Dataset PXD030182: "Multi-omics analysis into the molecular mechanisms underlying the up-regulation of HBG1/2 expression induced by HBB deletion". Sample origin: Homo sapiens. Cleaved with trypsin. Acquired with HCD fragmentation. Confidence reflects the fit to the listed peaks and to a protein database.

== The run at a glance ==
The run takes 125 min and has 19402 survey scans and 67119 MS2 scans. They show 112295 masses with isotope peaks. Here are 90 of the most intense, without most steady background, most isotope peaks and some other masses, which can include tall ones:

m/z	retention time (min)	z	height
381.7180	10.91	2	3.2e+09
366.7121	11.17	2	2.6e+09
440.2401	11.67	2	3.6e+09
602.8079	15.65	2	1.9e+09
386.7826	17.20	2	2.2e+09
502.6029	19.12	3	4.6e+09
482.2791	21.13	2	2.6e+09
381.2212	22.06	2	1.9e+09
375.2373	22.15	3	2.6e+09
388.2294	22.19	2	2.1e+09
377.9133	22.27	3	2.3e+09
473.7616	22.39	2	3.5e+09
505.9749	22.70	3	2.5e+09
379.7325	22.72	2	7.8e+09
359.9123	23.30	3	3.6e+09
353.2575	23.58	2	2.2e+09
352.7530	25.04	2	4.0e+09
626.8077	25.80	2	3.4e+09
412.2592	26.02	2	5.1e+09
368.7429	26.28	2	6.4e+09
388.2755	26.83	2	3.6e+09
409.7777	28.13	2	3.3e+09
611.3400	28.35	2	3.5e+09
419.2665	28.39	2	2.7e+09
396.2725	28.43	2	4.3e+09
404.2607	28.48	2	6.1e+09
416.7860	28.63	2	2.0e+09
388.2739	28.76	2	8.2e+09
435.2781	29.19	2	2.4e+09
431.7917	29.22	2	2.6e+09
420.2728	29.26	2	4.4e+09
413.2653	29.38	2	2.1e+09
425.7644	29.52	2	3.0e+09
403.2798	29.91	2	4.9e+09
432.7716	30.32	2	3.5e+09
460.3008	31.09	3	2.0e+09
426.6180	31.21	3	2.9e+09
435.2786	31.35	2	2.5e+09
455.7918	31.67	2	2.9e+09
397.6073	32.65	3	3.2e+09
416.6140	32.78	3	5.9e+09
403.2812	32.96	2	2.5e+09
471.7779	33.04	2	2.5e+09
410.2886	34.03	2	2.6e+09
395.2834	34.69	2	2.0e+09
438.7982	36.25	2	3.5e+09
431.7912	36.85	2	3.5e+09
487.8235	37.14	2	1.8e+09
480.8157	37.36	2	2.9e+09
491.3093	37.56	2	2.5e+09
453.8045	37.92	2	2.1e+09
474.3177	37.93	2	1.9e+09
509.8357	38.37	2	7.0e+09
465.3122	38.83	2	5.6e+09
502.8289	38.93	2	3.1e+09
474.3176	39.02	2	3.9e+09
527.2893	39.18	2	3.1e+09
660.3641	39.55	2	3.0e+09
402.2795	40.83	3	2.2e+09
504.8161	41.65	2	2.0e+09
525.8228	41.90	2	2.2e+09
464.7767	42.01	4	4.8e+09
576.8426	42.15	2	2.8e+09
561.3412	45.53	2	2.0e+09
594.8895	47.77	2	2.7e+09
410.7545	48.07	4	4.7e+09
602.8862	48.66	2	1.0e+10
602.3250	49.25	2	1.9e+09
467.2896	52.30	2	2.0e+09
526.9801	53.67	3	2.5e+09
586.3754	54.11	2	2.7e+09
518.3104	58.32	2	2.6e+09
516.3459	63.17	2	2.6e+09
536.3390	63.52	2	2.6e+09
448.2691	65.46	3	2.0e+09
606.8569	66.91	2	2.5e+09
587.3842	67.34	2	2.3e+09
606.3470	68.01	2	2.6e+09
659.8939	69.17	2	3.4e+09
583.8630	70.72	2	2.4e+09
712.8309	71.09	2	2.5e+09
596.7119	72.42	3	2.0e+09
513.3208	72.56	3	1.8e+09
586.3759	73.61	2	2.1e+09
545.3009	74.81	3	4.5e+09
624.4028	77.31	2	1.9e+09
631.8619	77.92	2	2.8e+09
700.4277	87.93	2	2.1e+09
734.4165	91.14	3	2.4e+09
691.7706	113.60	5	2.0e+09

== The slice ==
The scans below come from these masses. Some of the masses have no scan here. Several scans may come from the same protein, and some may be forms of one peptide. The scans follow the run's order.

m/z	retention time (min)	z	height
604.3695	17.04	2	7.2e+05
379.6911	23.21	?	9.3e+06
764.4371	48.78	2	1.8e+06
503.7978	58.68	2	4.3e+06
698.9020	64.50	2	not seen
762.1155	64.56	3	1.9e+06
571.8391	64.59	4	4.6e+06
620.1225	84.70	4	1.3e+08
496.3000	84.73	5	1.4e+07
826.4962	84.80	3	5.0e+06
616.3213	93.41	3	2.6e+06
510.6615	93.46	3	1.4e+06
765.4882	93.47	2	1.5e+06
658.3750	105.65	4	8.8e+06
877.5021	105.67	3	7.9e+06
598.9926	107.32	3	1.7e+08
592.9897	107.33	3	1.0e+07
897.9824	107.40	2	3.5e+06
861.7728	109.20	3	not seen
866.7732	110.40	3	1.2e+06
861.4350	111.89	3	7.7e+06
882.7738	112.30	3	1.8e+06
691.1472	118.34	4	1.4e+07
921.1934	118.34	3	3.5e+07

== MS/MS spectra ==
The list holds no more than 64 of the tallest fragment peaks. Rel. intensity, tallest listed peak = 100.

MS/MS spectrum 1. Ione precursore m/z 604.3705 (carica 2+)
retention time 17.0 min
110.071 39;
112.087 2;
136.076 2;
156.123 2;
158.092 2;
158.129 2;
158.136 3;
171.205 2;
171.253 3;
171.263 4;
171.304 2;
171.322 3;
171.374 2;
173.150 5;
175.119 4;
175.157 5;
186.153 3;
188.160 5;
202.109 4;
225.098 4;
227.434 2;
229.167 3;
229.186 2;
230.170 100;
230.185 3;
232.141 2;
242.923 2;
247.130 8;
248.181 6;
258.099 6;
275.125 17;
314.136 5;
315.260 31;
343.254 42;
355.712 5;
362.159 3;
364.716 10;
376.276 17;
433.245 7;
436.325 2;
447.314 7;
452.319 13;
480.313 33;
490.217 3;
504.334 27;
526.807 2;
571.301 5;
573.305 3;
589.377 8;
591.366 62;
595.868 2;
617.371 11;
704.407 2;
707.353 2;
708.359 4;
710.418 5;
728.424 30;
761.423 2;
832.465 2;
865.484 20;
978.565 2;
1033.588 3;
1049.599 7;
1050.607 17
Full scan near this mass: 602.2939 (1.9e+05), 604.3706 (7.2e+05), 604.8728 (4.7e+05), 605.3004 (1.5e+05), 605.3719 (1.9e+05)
Fragment annotation: 376.28 = y1+, 447.31 = y2+, 504.33 = y3+, 591.37 = y4+, 728.42 = y5+, 364.72 = y5++, 865.48 = y6+, 433.25 = y6++, 343.25 = b1+, 480.31 = b2+, 617.37 = b3+, 704.41 = b4+, 761.42 = b5+, 832.47 = b6+, 710.42 = y5-H2O+, 355.71 = y5-H2O++, 315.26 = a1+, 452.32 = a2+, 589.38 = a3+, 225.10 = int. HS, 247.13 = int. HH-CO, 275.13 = int. HH, 362.16 = int. HHS, 110.07 = imm. H, 230.17 = tag ion
What it could be: {"(+229.16)-IHHSGAK(+229.16)": "very strong"}
Protein: T-complex protein 1 subunit eta (CCT7, Q99832)

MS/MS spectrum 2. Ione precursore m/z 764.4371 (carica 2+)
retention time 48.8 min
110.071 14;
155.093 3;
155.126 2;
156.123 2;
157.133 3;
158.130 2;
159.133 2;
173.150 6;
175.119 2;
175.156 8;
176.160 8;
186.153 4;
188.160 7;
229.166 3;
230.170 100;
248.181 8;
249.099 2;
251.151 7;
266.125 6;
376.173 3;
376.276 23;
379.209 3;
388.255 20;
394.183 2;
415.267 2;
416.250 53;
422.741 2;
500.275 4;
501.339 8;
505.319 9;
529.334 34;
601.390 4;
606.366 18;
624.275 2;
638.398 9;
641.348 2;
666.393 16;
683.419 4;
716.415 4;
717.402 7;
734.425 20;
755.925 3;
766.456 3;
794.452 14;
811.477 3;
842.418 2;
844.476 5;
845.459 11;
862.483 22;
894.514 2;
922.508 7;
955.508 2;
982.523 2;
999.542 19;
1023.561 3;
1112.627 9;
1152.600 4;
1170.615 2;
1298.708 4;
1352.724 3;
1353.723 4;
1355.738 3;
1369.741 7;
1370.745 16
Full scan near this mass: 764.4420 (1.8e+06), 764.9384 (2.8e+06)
Fragment annotation: 376.28 = y1+, 505.32 = y2+, 606.37 = y3+, 734.43 = y4+, 862.48 = y5+, 999.54 = y6+, 500.28 = y6++, 1112.63 = y7+, 416.25 = b1+, 529.33 = b2+, 666.39 = b3+, 794.45 = b4+, 922.51 = b5+, 1023.56 = b6+, 1152.60 = b7+, 716.42 = y4-H2O+, 717.40 = y4-NH3+, 844.48 = y5-H2O+, 845.46 = y5-NH3+, 422.74 = y5-H2O++, 982.52 = y6-NH3+, 388.26 = a1+, 501.34 = a2+, 638.40 = a3+, 766.46 = a4+, 894.51 = a5+, 755.93 = prec-NH3++, 251.15 = int. LH, 266.13 = int. HQ, 379.21 = int. LHQ, 394.18 = int. HQQ, 110.07 = imm. H, 230.17 = tag ion
What it could be: {"(+229.16)-WLHQQTEK(+229.16)": "very strong"}
Protein: UDP-glucose:glycoprotein glucosyltransferase 1 (UGGT1, Q9NYU2)

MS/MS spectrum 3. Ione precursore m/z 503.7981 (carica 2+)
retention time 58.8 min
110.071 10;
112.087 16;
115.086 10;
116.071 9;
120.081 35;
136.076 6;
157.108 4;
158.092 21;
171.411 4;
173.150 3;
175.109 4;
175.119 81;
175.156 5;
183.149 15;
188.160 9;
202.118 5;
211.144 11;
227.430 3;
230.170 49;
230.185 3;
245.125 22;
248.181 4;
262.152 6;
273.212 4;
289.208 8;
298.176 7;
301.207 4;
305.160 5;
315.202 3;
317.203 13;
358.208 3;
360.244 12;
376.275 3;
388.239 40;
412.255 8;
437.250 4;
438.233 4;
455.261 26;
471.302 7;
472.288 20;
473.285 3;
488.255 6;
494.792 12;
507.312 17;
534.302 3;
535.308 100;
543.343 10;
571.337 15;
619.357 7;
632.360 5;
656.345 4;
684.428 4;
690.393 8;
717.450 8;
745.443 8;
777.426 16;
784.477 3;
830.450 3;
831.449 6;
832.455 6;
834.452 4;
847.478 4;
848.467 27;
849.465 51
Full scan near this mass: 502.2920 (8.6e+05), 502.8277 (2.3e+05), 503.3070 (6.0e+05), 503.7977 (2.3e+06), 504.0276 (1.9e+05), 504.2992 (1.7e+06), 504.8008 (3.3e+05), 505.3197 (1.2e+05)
Fragment annotation: 175.12 = y1+, 262.15 = y2+, 472.29 = y4+, 619.36 = y5+, 690.39 = y6+, 317.20 = b1+, 388.24 = b2+, 535.31 = b3+, 632.36 = b4+, 745.44 = b5+, 157.11 = y1-H2O+, 158.09 = y1-NH3+, 245.13 = y2-NH3+, 358.21 = y3-NH3+, 455.26 = y4-NH3+, 289.21 = a1+, 360.24 = a2+, 507.31 = a3+, 717.45 = a5+, 494.79 = prec-H2O++, 183.15 = int. PL-CO, 211.14 = int. PL, 298.18 = int. PLS, 112.09 = imm. R-NH3, 120.08 = imm. F, 230.17 = tag ion
What it could be: {"(+229.16)-SAFPLSR": "very strong"}
Protein: NF-kappa-B inhibitor-interacting Ras-like protein 2 (NKIRAS2, Q9NYR9)

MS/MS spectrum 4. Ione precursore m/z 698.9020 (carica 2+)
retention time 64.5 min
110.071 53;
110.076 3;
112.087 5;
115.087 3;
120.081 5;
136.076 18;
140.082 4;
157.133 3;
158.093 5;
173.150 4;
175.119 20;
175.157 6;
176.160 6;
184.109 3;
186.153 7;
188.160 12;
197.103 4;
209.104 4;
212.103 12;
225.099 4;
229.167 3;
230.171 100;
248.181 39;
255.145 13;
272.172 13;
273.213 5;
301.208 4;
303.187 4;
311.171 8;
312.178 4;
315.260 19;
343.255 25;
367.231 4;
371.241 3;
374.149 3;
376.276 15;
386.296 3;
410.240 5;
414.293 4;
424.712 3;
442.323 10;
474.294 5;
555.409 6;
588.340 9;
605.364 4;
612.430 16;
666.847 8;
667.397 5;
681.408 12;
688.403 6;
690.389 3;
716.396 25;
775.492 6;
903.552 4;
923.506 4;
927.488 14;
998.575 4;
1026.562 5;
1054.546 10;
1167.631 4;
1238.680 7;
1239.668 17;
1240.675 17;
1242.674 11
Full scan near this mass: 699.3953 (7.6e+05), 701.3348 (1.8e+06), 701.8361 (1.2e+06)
Fragment annotation: 175.12 = y1+, 272.17 = y2+, 371.24 = y3+, 681.41 = y6+, 923.51 = y8+, 1054.55 = y9+, 343.26 = b1+, 474.29 = b2+, 588.34 = b3+, 716.40 = b4+, 927.49 = b6+, 1026.56 = b7+, 158.09 = y1-NH3+, 255.15 = y2-NH3+, 315.26 = a1+, 688.40 = a4+, 690.39 = prec-NH3++, 311.17 = int. PNV, 374.15 = int. MNQ, 410.24 = int. PNVV, 112.09 = imm. R-NH3, 230.17 = tag ion
What it could be: {"(+229.16)-IMNQPNVVPR": "very strong"}
Protein: UDP-glucose:glycoprotein glucosyltransferase 1 (UGGT1, Q9NYU2)

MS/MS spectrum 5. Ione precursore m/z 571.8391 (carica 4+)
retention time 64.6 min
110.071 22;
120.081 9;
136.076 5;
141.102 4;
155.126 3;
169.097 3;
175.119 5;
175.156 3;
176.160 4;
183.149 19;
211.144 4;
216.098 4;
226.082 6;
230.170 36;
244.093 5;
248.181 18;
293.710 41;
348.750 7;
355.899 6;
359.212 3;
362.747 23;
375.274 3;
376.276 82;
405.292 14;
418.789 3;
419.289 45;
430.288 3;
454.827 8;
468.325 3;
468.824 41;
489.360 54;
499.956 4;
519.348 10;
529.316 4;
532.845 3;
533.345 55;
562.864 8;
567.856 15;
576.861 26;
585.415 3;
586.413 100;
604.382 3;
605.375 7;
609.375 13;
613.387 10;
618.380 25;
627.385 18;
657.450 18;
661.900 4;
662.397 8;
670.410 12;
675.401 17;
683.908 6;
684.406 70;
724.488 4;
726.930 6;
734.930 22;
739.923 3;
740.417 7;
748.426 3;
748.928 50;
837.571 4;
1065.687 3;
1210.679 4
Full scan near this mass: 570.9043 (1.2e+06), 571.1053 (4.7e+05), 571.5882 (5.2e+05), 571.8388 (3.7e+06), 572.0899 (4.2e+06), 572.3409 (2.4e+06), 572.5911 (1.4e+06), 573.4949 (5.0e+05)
Fragment annotation: 376.28 = y1+, 489.36 = y2+, 586.41 = y3+, 293.71 = y3++, 657.45 = y4+, 724.49 = b2+, 362.75 = b2++, 837.57 = b3+, 419.29 = b3++, 468.82 = b4++, 1065.69 = b5+, 533.35 = b5++, 355.90 = b5+++, 576.86 = b6++, 627.39 = b7++, 684.41 = b8++, 748.93 = b9++, 567.86 = b6-H2O++, 618.38 = b7-H2O++, 675.40 = b8-H2O++, 739.92 = b9-H2O++, 740.42 = b9-NH3++, 141.10 = int. AP-CO, 169.10 = int. AP, 183.15 = int. PL-CO, 211.14 = int. PL, 216.10 = int. TN, 226.08 = int. NE-H2O, 244.09 = int. NE, 110.07 = imm. H, 230.17 = tag ion
What it could be: {"(+229.16)-K(+229.16)HLVESTNEMAPLK(+229.16)": "very strong"}
Protein: UDP-glucose:glycoprotein glucosyltransferase 1 (UGGT1, Q9NYU2)

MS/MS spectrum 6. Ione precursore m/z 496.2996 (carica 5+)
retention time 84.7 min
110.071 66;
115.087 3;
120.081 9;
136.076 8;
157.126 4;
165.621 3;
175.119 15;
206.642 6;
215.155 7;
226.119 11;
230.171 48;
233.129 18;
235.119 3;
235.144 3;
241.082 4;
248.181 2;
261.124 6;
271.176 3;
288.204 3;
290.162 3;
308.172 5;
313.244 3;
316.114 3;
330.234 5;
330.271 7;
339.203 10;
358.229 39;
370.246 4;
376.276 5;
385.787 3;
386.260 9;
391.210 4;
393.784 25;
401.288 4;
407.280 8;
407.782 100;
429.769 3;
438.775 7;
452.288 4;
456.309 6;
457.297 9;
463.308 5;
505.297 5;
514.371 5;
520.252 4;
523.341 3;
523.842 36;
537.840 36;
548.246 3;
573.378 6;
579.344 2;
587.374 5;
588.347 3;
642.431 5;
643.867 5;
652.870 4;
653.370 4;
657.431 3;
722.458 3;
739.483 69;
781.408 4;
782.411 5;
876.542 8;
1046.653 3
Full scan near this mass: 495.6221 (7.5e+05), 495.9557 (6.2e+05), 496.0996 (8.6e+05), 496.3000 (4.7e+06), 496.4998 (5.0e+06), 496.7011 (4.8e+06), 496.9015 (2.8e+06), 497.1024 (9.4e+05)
Fragment annotation: 175.12 = y1+, 288.20 = y2+, 401.29 = y3+, 514.37 = y4+, 642.43 = y5+, 739.48 = y6+, 370.25 = y6++, 876.54 = y7+, 438.78 = y7++, 1046.65 = y9+, 588.35 = y10++, 652.87 = y11++, 358.23 = b1+, 457.30 = b2+, 407.78 = b3++, 456.31 = b4++, 537.84 = b5++, 587.37 = b6++, 271.18 = y2-NH3+, 722.46 = y6-NH3+, 579.34 = y10-H2O++, 643.87 = y11-H2O++, 330.23 = a1+, 226.12 = int. PQ, 233.13 = int. PY-CO, 235.12 = int. HP, 261.12 = int. PY, 308.17 = int. GLH, 316.11 = int. EEG, 339.20 = int. PQI, 452.29 = int. PQII, 110.07 = imm. H, 136.08 = imm. Y, 230.17 = tag ion, 653.37 = y11++ iso1
What it could be: {"(+229.16)-QVK(+229.16)PYVEEGLHPQIIIR": "very strong"}
Protein: T-complex protein 1 subunit eta (CCT7, Q99832)

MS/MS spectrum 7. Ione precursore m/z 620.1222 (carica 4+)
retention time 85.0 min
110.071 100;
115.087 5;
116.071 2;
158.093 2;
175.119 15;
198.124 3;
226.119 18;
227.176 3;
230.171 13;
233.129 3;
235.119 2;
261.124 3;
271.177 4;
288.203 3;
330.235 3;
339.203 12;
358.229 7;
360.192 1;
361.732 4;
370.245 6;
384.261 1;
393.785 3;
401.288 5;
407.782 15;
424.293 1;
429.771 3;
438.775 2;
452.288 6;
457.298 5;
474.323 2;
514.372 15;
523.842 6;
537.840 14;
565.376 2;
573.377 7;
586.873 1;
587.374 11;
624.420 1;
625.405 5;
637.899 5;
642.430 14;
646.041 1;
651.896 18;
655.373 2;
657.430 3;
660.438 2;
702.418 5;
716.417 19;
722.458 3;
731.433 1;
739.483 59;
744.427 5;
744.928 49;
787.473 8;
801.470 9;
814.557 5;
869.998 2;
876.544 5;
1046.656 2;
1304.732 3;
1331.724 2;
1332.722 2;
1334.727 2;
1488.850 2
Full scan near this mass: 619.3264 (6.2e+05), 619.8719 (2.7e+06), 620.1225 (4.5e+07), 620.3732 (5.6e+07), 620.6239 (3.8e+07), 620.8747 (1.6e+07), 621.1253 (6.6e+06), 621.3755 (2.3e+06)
The same neutral mass as scan 6, in a different charge state and at about the same time. The peaks in common include that scan's y3+, y4+, y5+, y6+, y6++, y7+, y7++ and y9+.
Fragment annotation: 175.12 = y1+, 288.20 = y2+, 401.29 = y3+, 514.37 = y4+, 642.43 = y5+, 739.48 = y6+, 370.25 = y6++, 876.54 = y7+, 438.78 = y7++, 1046.66 = y9+, 1304.73 = y11+, 358.23 = b1+, 457.30 = b2+, 814.56 = b3+, 407.78 = b3++, 537.84 = b5++, 587.37 = b6++, 651.90 = b7++, 716.42 = b8++, 1488.85 = b9+, 744.93 = b9++, 801.47 = b10++, 870.00 = b11++, 655.37 = b13+++, 158.09 = y1-NH3+, 271.18 = y2-NH3+, 384.26 = y3-NH3+, 625.41 = y5-NH3+, 722.46 = y6-NH3+, 361.73 = y6-NH3++, 330.24 = a1+, 198.12 = int. PQ-CO, 226.12 = int. PQ, 227.18 = int. II, 233.13 = int. PY-CO, 235.12 = int. HP, 261.12 = int. PY, 339.20 = int. PQI, 360.19 = int. PYV, 452.29 = int. PQII, 565.38 = int. PQIII, 110.07 = imm. H, 230.17 = tag ion
What it could be: {"(+229.16)-QVK(+229.16)PYVEEGLHPQIIIR": "very strong"}
Protein: T-complex protein 1 subunit eta (CCT7, Q99832)

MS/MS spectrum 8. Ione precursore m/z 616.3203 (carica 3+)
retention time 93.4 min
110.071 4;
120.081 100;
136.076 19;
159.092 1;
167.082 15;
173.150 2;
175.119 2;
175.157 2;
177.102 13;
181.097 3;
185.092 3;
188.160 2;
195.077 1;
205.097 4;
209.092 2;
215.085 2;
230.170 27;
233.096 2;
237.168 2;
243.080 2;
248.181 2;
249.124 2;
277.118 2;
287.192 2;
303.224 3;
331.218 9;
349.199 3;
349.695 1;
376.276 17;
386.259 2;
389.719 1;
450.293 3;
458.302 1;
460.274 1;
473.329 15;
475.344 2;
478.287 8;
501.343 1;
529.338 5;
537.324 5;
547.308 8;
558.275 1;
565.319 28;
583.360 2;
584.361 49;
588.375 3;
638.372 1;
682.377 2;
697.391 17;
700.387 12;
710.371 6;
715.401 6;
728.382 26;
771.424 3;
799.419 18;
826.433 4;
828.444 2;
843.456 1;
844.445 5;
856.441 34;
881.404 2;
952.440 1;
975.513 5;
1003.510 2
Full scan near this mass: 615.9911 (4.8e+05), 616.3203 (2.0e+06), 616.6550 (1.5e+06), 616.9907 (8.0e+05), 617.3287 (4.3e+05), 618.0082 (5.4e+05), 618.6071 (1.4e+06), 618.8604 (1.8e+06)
Fragment annotation: 376.28 = y1+, 473.33 = y2+, 237.17 = y2++, 584.36 = y3+, 715.40 = y4+, 844.45 = y5+, 331.22 = b1+, 478.29 = b2+, 565.32 = b3+, 728.38 = b4+, 799.42 = b5+, 856.44 = b6+, 1003.51 = b7+, 697.39 = y4-H2O+, 349.70 = y4-NH3++, 826.43 = y5-H2O+, 460.27 = b2-H2O+, 547.31 = b3-H2O+, 710.37 = b4-H2O+, 303.22 = a1+, 450.29 = a2+, 537.32 = a3+, 700.39 = a4+, 771.42 = a5+, 828.44 = a6+, 975.51 = a7+, 177.10 = int. GF-CO, 181.10 = int. Q(-17.03)P-CO, 205.10 = int. GF, 209.09 = int. Q(-17.03)P, 215.09 = int. MQ(-17.03)-CO, 243.08 = int. MQ(-17.03), 249.12 = int. FE-CO, 277.12 = int. FE, 120.08 = imm. F, 136.08 = imm. Y, 230.17 = tag ion
What it could be: {"(+229.16)-TFSYAGFEMQ(-17.03)PK(+229.16)": "moderate"}
Protein: T-complex protein 1 subunit eta (CCT7, Q99832), if the peptide is right

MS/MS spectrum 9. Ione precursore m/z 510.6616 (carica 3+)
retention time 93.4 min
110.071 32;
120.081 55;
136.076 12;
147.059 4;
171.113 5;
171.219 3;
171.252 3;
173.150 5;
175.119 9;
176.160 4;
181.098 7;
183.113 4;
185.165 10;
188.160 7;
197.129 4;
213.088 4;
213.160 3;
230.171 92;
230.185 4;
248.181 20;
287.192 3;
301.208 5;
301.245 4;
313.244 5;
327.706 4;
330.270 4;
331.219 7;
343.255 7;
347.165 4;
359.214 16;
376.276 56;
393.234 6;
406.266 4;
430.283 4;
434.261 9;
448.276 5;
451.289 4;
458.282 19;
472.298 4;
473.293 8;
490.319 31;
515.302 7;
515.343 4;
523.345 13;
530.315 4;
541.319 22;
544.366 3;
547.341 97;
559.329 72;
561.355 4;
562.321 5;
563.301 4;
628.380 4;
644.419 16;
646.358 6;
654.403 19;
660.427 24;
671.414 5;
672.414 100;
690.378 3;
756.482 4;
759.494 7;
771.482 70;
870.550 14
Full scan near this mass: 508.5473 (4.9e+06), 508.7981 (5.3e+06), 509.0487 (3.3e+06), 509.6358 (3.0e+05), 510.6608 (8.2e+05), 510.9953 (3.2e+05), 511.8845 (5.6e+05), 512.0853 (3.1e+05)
Fragment annotation: 376.28 = y1+, 490.32 = y2+, 547.34 = y3+, 660.43 = y4+, 759.49 = y5+, 359.21 = b1+, 458.28 = b2+, 559.33 = b3+, 672.41 = b4+, 771.48 = b5+, 870.55 = b6+, 473.29 = y2-NH3+, 530.32 = y3-NH3+, 541.32 = b3-H2O+, 654.40 = b4-H2O+, 331.22 = a1+, 430.28 = a2+, 644.42 = a4+, 171.11 = int. LG, 185.17 = int. IV-CO, 213.16 = int. IV, 230.17 = tag ion
What it could be: {"(+229.16)-EVTIVVLGNK(+229.16)": "very strong"}
Protein: NF-kappa-B inhibitor-interacting Ras-like protein 2 (NKIRAS2, Q9NYR9)

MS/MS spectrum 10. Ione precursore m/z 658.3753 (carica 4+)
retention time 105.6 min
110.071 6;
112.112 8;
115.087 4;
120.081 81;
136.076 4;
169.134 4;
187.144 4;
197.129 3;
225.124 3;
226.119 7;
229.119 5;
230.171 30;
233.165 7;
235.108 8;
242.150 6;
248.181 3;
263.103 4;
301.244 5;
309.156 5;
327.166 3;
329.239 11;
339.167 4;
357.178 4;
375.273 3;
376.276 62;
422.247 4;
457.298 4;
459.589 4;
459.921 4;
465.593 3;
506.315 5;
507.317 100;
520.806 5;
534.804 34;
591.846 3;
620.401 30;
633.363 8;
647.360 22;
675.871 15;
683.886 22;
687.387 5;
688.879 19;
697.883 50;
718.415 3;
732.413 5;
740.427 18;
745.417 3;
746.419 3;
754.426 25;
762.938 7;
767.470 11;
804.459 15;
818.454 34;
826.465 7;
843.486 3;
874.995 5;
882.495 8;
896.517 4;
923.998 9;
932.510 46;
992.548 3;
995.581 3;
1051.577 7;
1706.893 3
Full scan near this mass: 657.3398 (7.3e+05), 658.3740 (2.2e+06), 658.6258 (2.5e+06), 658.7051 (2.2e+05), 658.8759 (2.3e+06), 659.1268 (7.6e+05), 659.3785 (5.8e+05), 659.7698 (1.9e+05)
Fragment annotation: 376.28 = y1+, 507.32 = y2+, 620.40 = y3+, 767.47 = y4+, 882.50 = y5+, 995.58 = y6+, 329.24 = b1+, 457.30 = b2+, 687.39 = b4+, 843.49 = b5+, 422.25 = b5++, 534.80 = b7++, 647.36 = b9++, 697.88 = b10++, 754.43 = b11++, 818.45 = b12++, 875.00 = b13++, 932.51 = b14++, 826.47 = b5-NH3+, 1051.58 = b7-NH3+, 688.88 = b10-H2O++, 745.42 = b11-H2O++, 924.00 = b14-NH3++, 301.24 = a1+, 226.12 = int. PQ, 229.12 = int. LD, 235.11 = int. DF-CO, 242.15 = int. LQ, 263.10 = int. DF, 309.16 = int. PQT-H2O, 327.17 = int. PQT, 357.18 = int. QLD, 120.08 = imm. F, 230.17 = tag ion
What it could be: {"(+229.16)-VQTERPQPQTLQLDFLMK(+229.16)": "very strong"}
Protein: Dynactin subunit 6 (DCTN6, O00399)

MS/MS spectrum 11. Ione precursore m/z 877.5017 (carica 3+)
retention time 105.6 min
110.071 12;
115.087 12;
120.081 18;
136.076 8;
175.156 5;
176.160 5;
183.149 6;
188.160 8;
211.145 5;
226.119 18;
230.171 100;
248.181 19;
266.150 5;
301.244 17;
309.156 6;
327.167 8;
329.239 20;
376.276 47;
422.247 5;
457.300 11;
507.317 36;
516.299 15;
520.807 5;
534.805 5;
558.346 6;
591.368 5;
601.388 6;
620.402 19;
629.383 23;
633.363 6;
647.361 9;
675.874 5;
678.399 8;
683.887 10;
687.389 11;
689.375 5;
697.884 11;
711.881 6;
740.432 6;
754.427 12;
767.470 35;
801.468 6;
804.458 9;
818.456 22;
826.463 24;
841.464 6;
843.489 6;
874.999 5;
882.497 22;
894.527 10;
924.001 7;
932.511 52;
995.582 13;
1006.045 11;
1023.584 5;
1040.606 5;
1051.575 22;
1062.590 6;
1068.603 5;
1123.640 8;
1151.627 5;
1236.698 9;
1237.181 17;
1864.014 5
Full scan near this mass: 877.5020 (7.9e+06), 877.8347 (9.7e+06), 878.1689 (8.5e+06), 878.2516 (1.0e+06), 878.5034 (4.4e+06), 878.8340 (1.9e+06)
Same neutral mass as scan 10, at another charge and at about the same time. The peaks in common include that scan's b13++, b14++, y1+, y2+, y3+, y4+, y5+ and y6+.
Fragment annotation: 376.28 = y1+, 507.32 = y2+, 620.40 = y3+, 767.47 = y4+, 882.50 = y5+, 995.58 = y6+, 1123.64 = y7+, 1151.63 = y17++, 329.24 = b1+, 457.30 = b2+, 558.35 = b3+, 687.39 = b4+, 843.49 = b5+, 422.25 = b5++, 1068.60 = b7+, 534.81 = b7++, 647.36 = b9++, 697.88 = b10++, 754.43 = b11++, 818.46 = b12++, 875.00 = b13++, 1864.01 = b14+, 932.51 = b14++, 1006.05 = b15++, 1062.59 = b16++, 826.46 = b5-NH3+, 1051.58 = b7-NH3+, 689.38 = b10-NH3++, 924.00 = b14-NH3++, 301.24 = a1+, 1040.61 = a7+, 226.12 = int. PQ, 309.16 = int. PQT-H2O, 327.17 = int. PQT, 120.08 = imm. F, 230.17 = tag ion
What it could be: {"(+229.16)-VQTERPQPQTLQLDFLMK(+229.16)": "very strong"}
Protein: Dynactin subunit 6 (DCTN6, O00399)
Likely also present: (+229.16)-TGQIPPAPIMYENFYSSQK(+229.16) [z=3] - 516.30 = b3+, 591.37 = y3+, 629.38 = b4+, 678.40 = y4+, 841.46 = y5+, 894.53 = b7+

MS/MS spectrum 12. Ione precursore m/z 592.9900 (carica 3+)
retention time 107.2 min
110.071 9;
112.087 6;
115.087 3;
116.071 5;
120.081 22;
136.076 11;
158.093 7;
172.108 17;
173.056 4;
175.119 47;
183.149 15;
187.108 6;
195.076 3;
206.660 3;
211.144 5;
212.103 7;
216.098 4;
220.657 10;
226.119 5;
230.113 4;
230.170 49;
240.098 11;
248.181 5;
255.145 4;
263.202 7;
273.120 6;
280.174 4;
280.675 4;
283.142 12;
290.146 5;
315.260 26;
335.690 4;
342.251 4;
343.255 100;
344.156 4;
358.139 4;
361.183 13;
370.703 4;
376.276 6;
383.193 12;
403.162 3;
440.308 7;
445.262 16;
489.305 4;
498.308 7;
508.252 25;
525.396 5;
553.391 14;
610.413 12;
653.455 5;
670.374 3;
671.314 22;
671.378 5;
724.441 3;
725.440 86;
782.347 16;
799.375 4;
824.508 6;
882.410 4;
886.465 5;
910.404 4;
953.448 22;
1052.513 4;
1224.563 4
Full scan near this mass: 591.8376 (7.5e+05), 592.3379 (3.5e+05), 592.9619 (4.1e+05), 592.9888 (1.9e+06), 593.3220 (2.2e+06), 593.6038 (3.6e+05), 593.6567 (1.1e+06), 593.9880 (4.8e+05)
Fragment annotation: 175.12 = y1+, 290.15 = y2+, 361.18 = y3+, 508.25 = y4+, 671.31 = y5+, 799.38 = y6+, 882.41 = y7+, 953.45 = y8+, 1052.51 = y9+, 1224.56 = y11+, 343.26 = b1+, 440.31 = b2+, 553.39 = b3+, 610.41 = b4+, 725.44 = b5+, 824.51 = b6+, 158.09 = y1-NH3+, 273.12 = y2-NH3+, 344.16 = y3-NH3+, 782.35 = y6-NH3+, 315.26 = a1+, 525.40 = a3+, 173.06 = int. GD, 183.15 = int. PI-CO, 211.14 = int. PI, 212.10 = int. T(-18.01)Q, 283.14 = int. AT(-18.01)Q, 383.19 = int. PIGD, 112.09 = imm. R-NH3, 120.08 = imm. F, 136.08 = imm. Y, 230.17 = tag ion
What it could be: {"(+229.16)-LPIGDVAT(-18.01)QYFADR": "strong"}
Protein: T-complex protein 1 subunit eta (CCT7, Q99832)

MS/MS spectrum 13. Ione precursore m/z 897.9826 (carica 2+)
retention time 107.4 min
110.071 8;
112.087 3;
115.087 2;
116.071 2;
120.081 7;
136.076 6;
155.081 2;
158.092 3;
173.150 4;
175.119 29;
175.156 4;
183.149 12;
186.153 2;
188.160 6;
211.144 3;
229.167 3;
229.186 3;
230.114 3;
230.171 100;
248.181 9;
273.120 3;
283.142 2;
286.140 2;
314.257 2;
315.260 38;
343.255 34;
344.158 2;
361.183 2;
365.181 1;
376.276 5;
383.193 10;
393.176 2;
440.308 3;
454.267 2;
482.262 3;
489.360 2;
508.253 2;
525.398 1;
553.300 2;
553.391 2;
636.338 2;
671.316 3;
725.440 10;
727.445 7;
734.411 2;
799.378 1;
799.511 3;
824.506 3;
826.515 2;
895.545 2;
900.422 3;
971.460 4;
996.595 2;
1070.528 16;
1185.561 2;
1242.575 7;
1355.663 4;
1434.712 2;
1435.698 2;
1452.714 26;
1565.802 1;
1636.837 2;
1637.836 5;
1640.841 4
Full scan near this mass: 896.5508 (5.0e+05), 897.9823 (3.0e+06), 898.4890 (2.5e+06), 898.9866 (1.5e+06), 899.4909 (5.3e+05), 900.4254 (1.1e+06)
Compared with scan 12, this peptide measures about 18.00 Da heavier. Shared peaks include scan 12's b3+, b5+, b6+, y1+, y3+, y4+, y5+ and y6+. Shifted by that mass: that scan's y7+ to 900.42, y8+ to 971.46, y9+ to 1070.53, y11+ to 1242.58.
Fragment annotation: 175.12 = y1+, 361.18 = y3+, 508.25 = y4+, 671.32 = y5+, 799.38 = y6+, 900.42 = y7+, 971.46 = y8+, 1070.53 = y9+, 1185.56 = y10+, 1242.58 = y11+, 1355.66 = y12+, 1452.71 = y13+, 343.26 = b1+, 440.31 = b2+, 553.39 = b3+, 725.44 = b5+, 824.51 = b6+, 895.55 = b7+, 996.60 = b8+, 158.09 = y1-NH3+, 273.12 = y2-NH3+, 344.16 = y3-NH3+, 1434.71 = y13-H2O+, 1435.70 = y13-NH3+, 315.26 = a1+, 525.40 = a3+, 183.15 = int. PI-CO, 211.14 = int. PI, 230.11 = int. TQ, 286.14 = int. IGD, 383.19 = int. PIGD, 393.18 = int. TQY, 482.26 = int. PIGDV, 553.30 = int. PIGDVA, 112.09 = imm. R-NH3, 120.08 = imm. F, 136.08 = imm. Y, 230.17 = tag ion
What it could be: {"(+229.16)-LPIGDVATQYFADR": "very strong"}
Protein: T-complex protein 1 subunit eta (CCT7, Q99832)

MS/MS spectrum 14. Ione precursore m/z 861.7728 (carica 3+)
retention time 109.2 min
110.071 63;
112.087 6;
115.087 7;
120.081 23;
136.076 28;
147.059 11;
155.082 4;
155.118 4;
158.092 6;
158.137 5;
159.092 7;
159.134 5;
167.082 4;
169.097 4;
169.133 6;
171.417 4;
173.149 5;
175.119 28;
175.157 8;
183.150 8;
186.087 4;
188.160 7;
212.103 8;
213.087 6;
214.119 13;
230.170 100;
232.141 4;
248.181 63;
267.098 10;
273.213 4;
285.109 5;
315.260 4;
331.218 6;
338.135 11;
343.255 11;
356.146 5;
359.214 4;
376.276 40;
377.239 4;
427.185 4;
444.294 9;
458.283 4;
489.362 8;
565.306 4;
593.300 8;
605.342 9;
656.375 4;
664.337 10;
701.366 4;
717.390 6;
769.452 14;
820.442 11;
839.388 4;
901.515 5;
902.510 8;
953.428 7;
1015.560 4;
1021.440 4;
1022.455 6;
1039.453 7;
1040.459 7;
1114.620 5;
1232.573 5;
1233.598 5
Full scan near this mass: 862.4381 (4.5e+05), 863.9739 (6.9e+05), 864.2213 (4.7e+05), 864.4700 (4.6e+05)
Fragment annotation: 175.12 = y1+, 232.14 = y2+, 444.29 = y4+, 717.39 = y7+, 901.52 = y9+, 1015.56 = y10+, 1114.62 = y11+, 331.22 = b1+, 593.30 = b3+, 664.34 = b4+, 1039.45 = b8+, 158.09 = y1-NH3+, 1021.44 = b8-H2O+, 565.31 = a3+, 112.09 = imm. R-NH3, 230.17 = tag ion, 1040.46 = b8+ iso1
What it could be: {"[+229.1629]-TMMAC[+71.0371]GGSIQTSVNALSADVLGR with an M+1 precursor": "strong"}
Protein: T-complex protein 1 subunit eta (CCT7, Q99832)

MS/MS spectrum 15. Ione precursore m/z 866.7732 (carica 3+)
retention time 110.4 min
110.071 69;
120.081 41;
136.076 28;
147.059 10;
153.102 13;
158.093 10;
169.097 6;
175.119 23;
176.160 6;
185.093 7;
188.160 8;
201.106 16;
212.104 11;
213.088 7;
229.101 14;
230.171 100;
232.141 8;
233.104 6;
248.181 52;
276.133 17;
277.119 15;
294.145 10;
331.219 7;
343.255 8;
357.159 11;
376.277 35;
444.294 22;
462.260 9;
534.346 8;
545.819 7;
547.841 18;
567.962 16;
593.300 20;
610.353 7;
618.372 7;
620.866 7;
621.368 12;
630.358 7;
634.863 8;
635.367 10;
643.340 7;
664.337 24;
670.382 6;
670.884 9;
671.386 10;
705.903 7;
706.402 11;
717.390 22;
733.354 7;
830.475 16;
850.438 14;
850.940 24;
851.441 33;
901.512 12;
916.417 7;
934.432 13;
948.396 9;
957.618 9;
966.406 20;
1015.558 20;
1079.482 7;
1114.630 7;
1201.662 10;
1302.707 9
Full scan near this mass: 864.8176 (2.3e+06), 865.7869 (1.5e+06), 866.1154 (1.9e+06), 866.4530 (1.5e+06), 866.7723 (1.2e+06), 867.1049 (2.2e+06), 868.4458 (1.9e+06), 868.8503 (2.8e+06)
Fragment annotation: 175.12 = y1+, 232.14 = y2+, 444.29 = y4+, 630.36 = y6+, 717.39 = y7+, 830.48 = y8+, 901.51 = y9+, 1015.56 = y10+, 1114.63 = y11+, 1201.66 = y12+, 1302.71 = y13+, 331.22 = b1+, 462.26 = b2+, 158.09 = y1-NH3+, 643.34 = y13-NH3++, 230.17 = tag ion
What it could be: {"[+229.1629]-TMM[+15.9949]AC[+71.0371]GGSIQTSVNALSADVLGR": "strong"}
Protein: T-complex protein 1 subunit eta (CCT7, Q99832)

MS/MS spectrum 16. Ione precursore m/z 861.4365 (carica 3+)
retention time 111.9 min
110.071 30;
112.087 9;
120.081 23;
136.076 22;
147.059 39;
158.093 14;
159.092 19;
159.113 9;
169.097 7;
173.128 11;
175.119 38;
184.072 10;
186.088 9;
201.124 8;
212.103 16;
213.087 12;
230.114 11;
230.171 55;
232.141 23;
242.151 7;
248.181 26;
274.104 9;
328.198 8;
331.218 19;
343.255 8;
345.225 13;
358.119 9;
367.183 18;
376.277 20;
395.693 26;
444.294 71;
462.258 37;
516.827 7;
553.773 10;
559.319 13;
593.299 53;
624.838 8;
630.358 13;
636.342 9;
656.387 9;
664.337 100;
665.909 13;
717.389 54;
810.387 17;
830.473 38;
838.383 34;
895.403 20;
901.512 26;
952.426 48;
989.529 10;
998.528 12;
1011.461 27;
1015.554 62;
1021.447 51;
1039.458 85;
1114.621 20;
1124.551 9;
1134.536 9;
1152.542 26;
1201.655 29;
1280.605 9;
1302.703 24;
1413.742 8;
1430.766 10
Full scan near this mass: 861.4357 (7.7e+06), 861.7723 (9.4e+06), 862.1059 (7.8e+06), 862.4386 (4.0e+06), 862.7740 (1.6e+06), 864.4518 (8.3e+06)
Relative to scan 15, this peptide measures about 16.01 Da lighter. The peaks in common include that scan's y6+, y7+, y8+, y9+, y10+, y11+, y12+ and y13+.
Fragment annotation: 175.12 = y1+, 232.14 = y2+, 345.23 = y3+, 444.29 = y4+, 559.32 = y5+, 630.36 = y6+, 717.39 = y7+, 830.47 = y8+, 901.51 = y9+, 1015.55 = y10+, 1114.62 = y11+, 1201.66 = y12+, 1302.70 = y13+, 1430.77 = y14+, 331.22 = b1+, 462.26 = b2+, 593.30 = b3+, 664.34 = b4+, 838.38 = b5+, 895.40 = b6+, 952.43 = b7+, 1039.46 = b8+, 1152.54 = b9+, 1280.61 = b10+, 158.09 = y1-NH3+, 328.20 = y3-NH3+, 998.53 = y10-NH3+, 1413.74 = y14-NH3+, 1021.45 = b8-H2O+, 1134.54 = b9-H2O+, 636.34 = a4+, 810.39 = a5+, 1011.46 = a8+, 1124.55 = a9+, 173.13 = int. SI-CO, 186.09 = int. NA, 201.12 = int. SI, 212.10 = int. QT-H2O, 230.11 = int. QT, 242.15 = int. IQ, 274.10 = int. SAD, 112.09 = imm. R-NH3, 230.17 = tag ion
What it could be: {"[+229.1629]-TMMAC[+71.0371]GGSIQTSVNALSADVLGR": "strong"}
Protein: T-complex protein 1 subunit eta (CCT7, Q99832)

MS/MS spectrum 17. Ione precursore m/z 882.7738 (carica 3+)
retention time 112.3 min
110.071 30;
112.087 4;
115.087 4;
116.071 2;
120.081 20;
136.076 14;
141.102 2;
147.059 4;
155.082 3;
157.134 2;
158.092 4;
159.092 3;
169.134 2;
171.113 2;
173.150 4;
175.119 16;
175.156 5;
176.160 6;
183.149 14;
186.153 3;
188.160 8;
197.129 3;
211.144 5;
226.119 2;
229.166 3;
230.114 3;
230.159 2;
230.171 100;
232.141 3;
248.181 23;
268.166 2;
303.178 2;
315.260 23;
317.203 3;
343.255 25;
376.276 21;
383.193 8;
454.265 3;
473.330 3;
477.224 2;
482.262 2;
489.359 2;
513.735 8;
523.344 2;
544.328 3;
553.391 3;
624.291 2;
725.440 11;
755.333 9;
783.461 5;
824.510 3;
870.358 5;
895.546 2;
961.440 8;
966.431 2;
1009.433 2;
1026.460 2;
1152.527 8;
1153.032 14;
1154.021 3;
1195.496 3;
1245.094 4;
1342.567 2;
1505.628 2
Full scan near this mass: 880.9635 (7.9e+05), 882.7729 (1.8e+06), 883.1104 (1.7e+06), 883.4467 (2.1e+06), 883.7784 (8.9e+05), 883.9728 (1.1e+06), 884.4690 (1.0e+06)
Compared with scan 13, the neutral mass is about 851.35 Da heavier. Recurring here: scan 13's b1+, b3+, b5+, b6+, b7+ and y1+.
Fragment annotation: 175.12 = y1+, 232.14 = y2+, 303.18 = y3+, 477.22 = y4+, 624.29 = y5+, 755.33 = y6+, 870.36 = y7+, 1026.46 = y8+, 513.74 = y8++, 961.44 = y16++, 1152.53 = y20++, 343.26 = b1+, 553.39 = b3+, 725.44 = b5+, 824.51 = b6+, 895.55 = b7+, 158.09 = y1-NH3+, 1009.43 = y8-NH3+, 1195.50 = y10-NH3+, 1342.57 = y11-NH3+, 1505.63 = y12-NH3+, 315.26 = a1+, 268.17 = int. PIG, 383.19 = int. PIGD, 482.26 = int. PIGDV, 112.09 = imm. R-NH3, 120.08 = imm. F, 136.08 = imm. Y, 230.17 = tag ion, 1153.03 = y20++ iso1
What it could be: {"[+229.1629]-LPIGDVATQYFADRDMFC[+71.0371]AGR": "strong"}
Protein: T-complex protein 1 subunit eta (CCT7, Q99832)

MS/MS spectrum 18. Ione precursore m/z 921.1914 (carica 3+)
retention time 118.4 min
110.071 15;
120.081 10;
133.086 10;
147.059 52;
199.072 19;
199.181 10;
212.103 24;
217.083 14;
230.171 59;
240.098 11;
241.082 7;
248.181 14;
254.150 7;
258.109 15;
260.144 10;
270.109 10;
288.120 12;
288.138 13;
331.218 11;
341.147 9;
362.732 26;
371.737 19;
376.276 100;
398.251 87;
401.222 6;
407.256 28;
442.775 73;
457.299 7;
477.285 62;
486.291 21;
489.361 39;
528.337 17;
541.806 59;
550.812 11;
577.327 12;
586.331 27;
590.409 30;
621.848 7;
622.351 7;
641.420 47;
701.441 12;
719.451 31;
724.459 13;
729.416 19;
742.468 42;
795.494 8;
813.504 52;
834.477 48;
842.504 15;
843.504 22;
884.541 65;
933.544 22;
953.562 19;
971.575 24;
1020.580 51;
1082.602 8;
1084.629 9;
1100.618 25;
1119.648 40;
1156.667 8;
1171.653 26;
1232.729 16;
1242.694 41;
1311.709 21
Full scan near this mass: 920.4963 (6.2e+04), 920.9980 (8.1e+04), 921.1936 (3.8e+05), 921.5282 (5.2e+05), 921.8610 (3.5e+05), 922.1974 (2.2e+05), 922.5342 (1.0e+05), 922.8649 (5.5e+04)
Fragment annotation: 376.28 = y1+, 489.36 = y2+, 590.41 = y3+, 719.45 = y4+, 834.48 = y5+, 933.54 = y6+, 1020.58 = y7+, 1119.65 = y8+, 1232.73 = y9+, 457.30 = b2+, 528.34 = b3+, 641.42 = b4+, 742.47 = b5+, 813.50 = b6+, 884.54 = b7+, 971.58 = b8+, 1100.62 = b9+, 1171.65 = b10+, 1242.69 = b11+, 701.44 = y4-H2O+, 724.46 = b5-H2O+, 795.49 = b6-H2O+, 953.56 = b8-H2O+, 1082.60 = b9-H2O+, 199.07 = int. SE-H2O, 217.08 = int. SE, 260.14 = int. C[+71.0371]L-CO, 270.11 = int. ASE-H2O, 288.12 = int. ASE, 288.14 = int. C[+71.0371]L, 401.22 = int. C[+71.0371]LI, 230.17 = tag ion
What it could be: {"[+229.1629]-INALTAASEAAC[+71.0371]LIVSVDETIK[+229.1629]": "strong"}
Protein: T-complex protein 1 subunit eta (CCT7, Q99832)

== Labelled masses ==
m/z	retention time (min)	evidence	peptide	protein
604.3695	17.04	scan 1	(+229.16)-IHHSGAK(+229.16)	CCT7
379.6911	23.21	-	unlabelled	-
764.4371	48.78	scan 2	(+229.16)-WLHQQTEK(+229.16)	UGGT1
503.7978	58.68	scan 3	(+229.16)-SAFPLSR	NKIRAS2
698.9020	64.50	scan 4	(+229.16)-IMNQPNVVPR	UGGT1
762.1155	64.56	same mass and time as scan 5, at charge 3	(+229.16)-K(+229.16)HLVESTNEMAPLK(+229.16)	UGGT1
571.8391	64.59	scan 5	(+229.16)-K(+229.16)HLVESTNEMAPLK(+229.16)	UGGT1
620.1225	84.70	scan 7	(+229.16)-QVK(+229.16)PYVEEGLHPQIIIR	CCT7
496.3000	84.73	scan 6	(+229.16)-QVK(+229.16)PYVEEGLHPQIIIR	CCT7
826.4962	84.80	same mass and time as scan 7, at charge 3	(+229.16)-QVK(+229.16)PYVEEGLHPQIIIR	CCT7
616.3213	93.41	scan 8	(+229.16)-TFSYAGFEMQ(-17.03)PK(+229.16) (uncertain)	CCT7, if the peptide is right
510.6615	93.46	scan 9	(+229.16)-EVTIVVLGNK(+229.16)	NKIRAS2
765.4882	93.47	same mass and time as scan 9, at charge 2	(+229.16)-EVTIVVLGNK(+229.16)	NKIRAS2
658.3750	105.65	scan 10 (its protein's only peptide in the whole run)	(+229.16)-VQTERPQPQTLQLDFLMK(+229.16)	DCTN6 (rests on one peptide)
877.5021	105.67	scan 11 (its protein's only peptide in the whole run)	(+229.16)-VQTERPQPQTLQLDFLMK(+229.16)	DCTN6 (rests on one peptide)
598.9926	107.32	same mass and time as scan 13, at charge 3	(+229.16)-LPIGDVATQYFADR	CCT7
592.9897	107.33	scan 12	(+229.16)-LPIGDVAT(-18.01)QYFADR	CCT7
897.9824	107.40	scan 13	(+229.16)-LPIGDVATQYFADR	CCT7
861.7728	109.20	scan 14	[+229.1629]-TMMAC[+71.0371]GGSIQTSVNALSADVLGR with an M+1 precursor	CCT7
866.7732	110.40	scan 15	[+229.1629]-TMM[+15.9949]AC[+71.0371]GGSIQTSVNALSADVLGR	CCT7
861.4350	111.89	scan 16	[+229.1629]-TMMAC[+71.0371]GGSIQTSVNALSADVLGR	CCT7
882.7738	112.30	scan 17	[+229.1629]-LPIGDVATQYFADRDMFC[+71.0371]AGR	CCT7
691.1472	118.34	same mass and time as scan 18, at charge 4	[+229.1629]-INALTAASEAAC[+71.0371]LIVSVDETIK[+229.1629]	CCT7
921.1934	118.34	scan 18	[+229.1629]-INALTAASEAAC[+71.0371]LIVSVDETIK[+229.1629]	CCT7

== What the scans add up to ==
- Scans 1, 6, 7, 12, 13, 14, 15, 16, 17 and 18: 6 peptides of T-complex protein 1 subunit eta (CCT7, Q99832). These scans cover residues 107-123, 281-287, 293-313, 322-344 and 500-521 of its 543 residues. Scan 8 may belong here too.
- Scans 2, 4 and 5: 3 peptides of UDP-glucose:glycoprotein glucosyltransferase 1 (UGGT1, Q9NYU2). These scans cover residues 306-319, 685-694 and 1324-1331 of its 1555 residues.
- Scans 3 and 9: 2 peptides of NF-kappa-B inhibitor-interacting Ras-like protein 2 (NKIRAS2, Q9NYR9). These scans cover residues 112-121 and 175-181 of its 191 residues.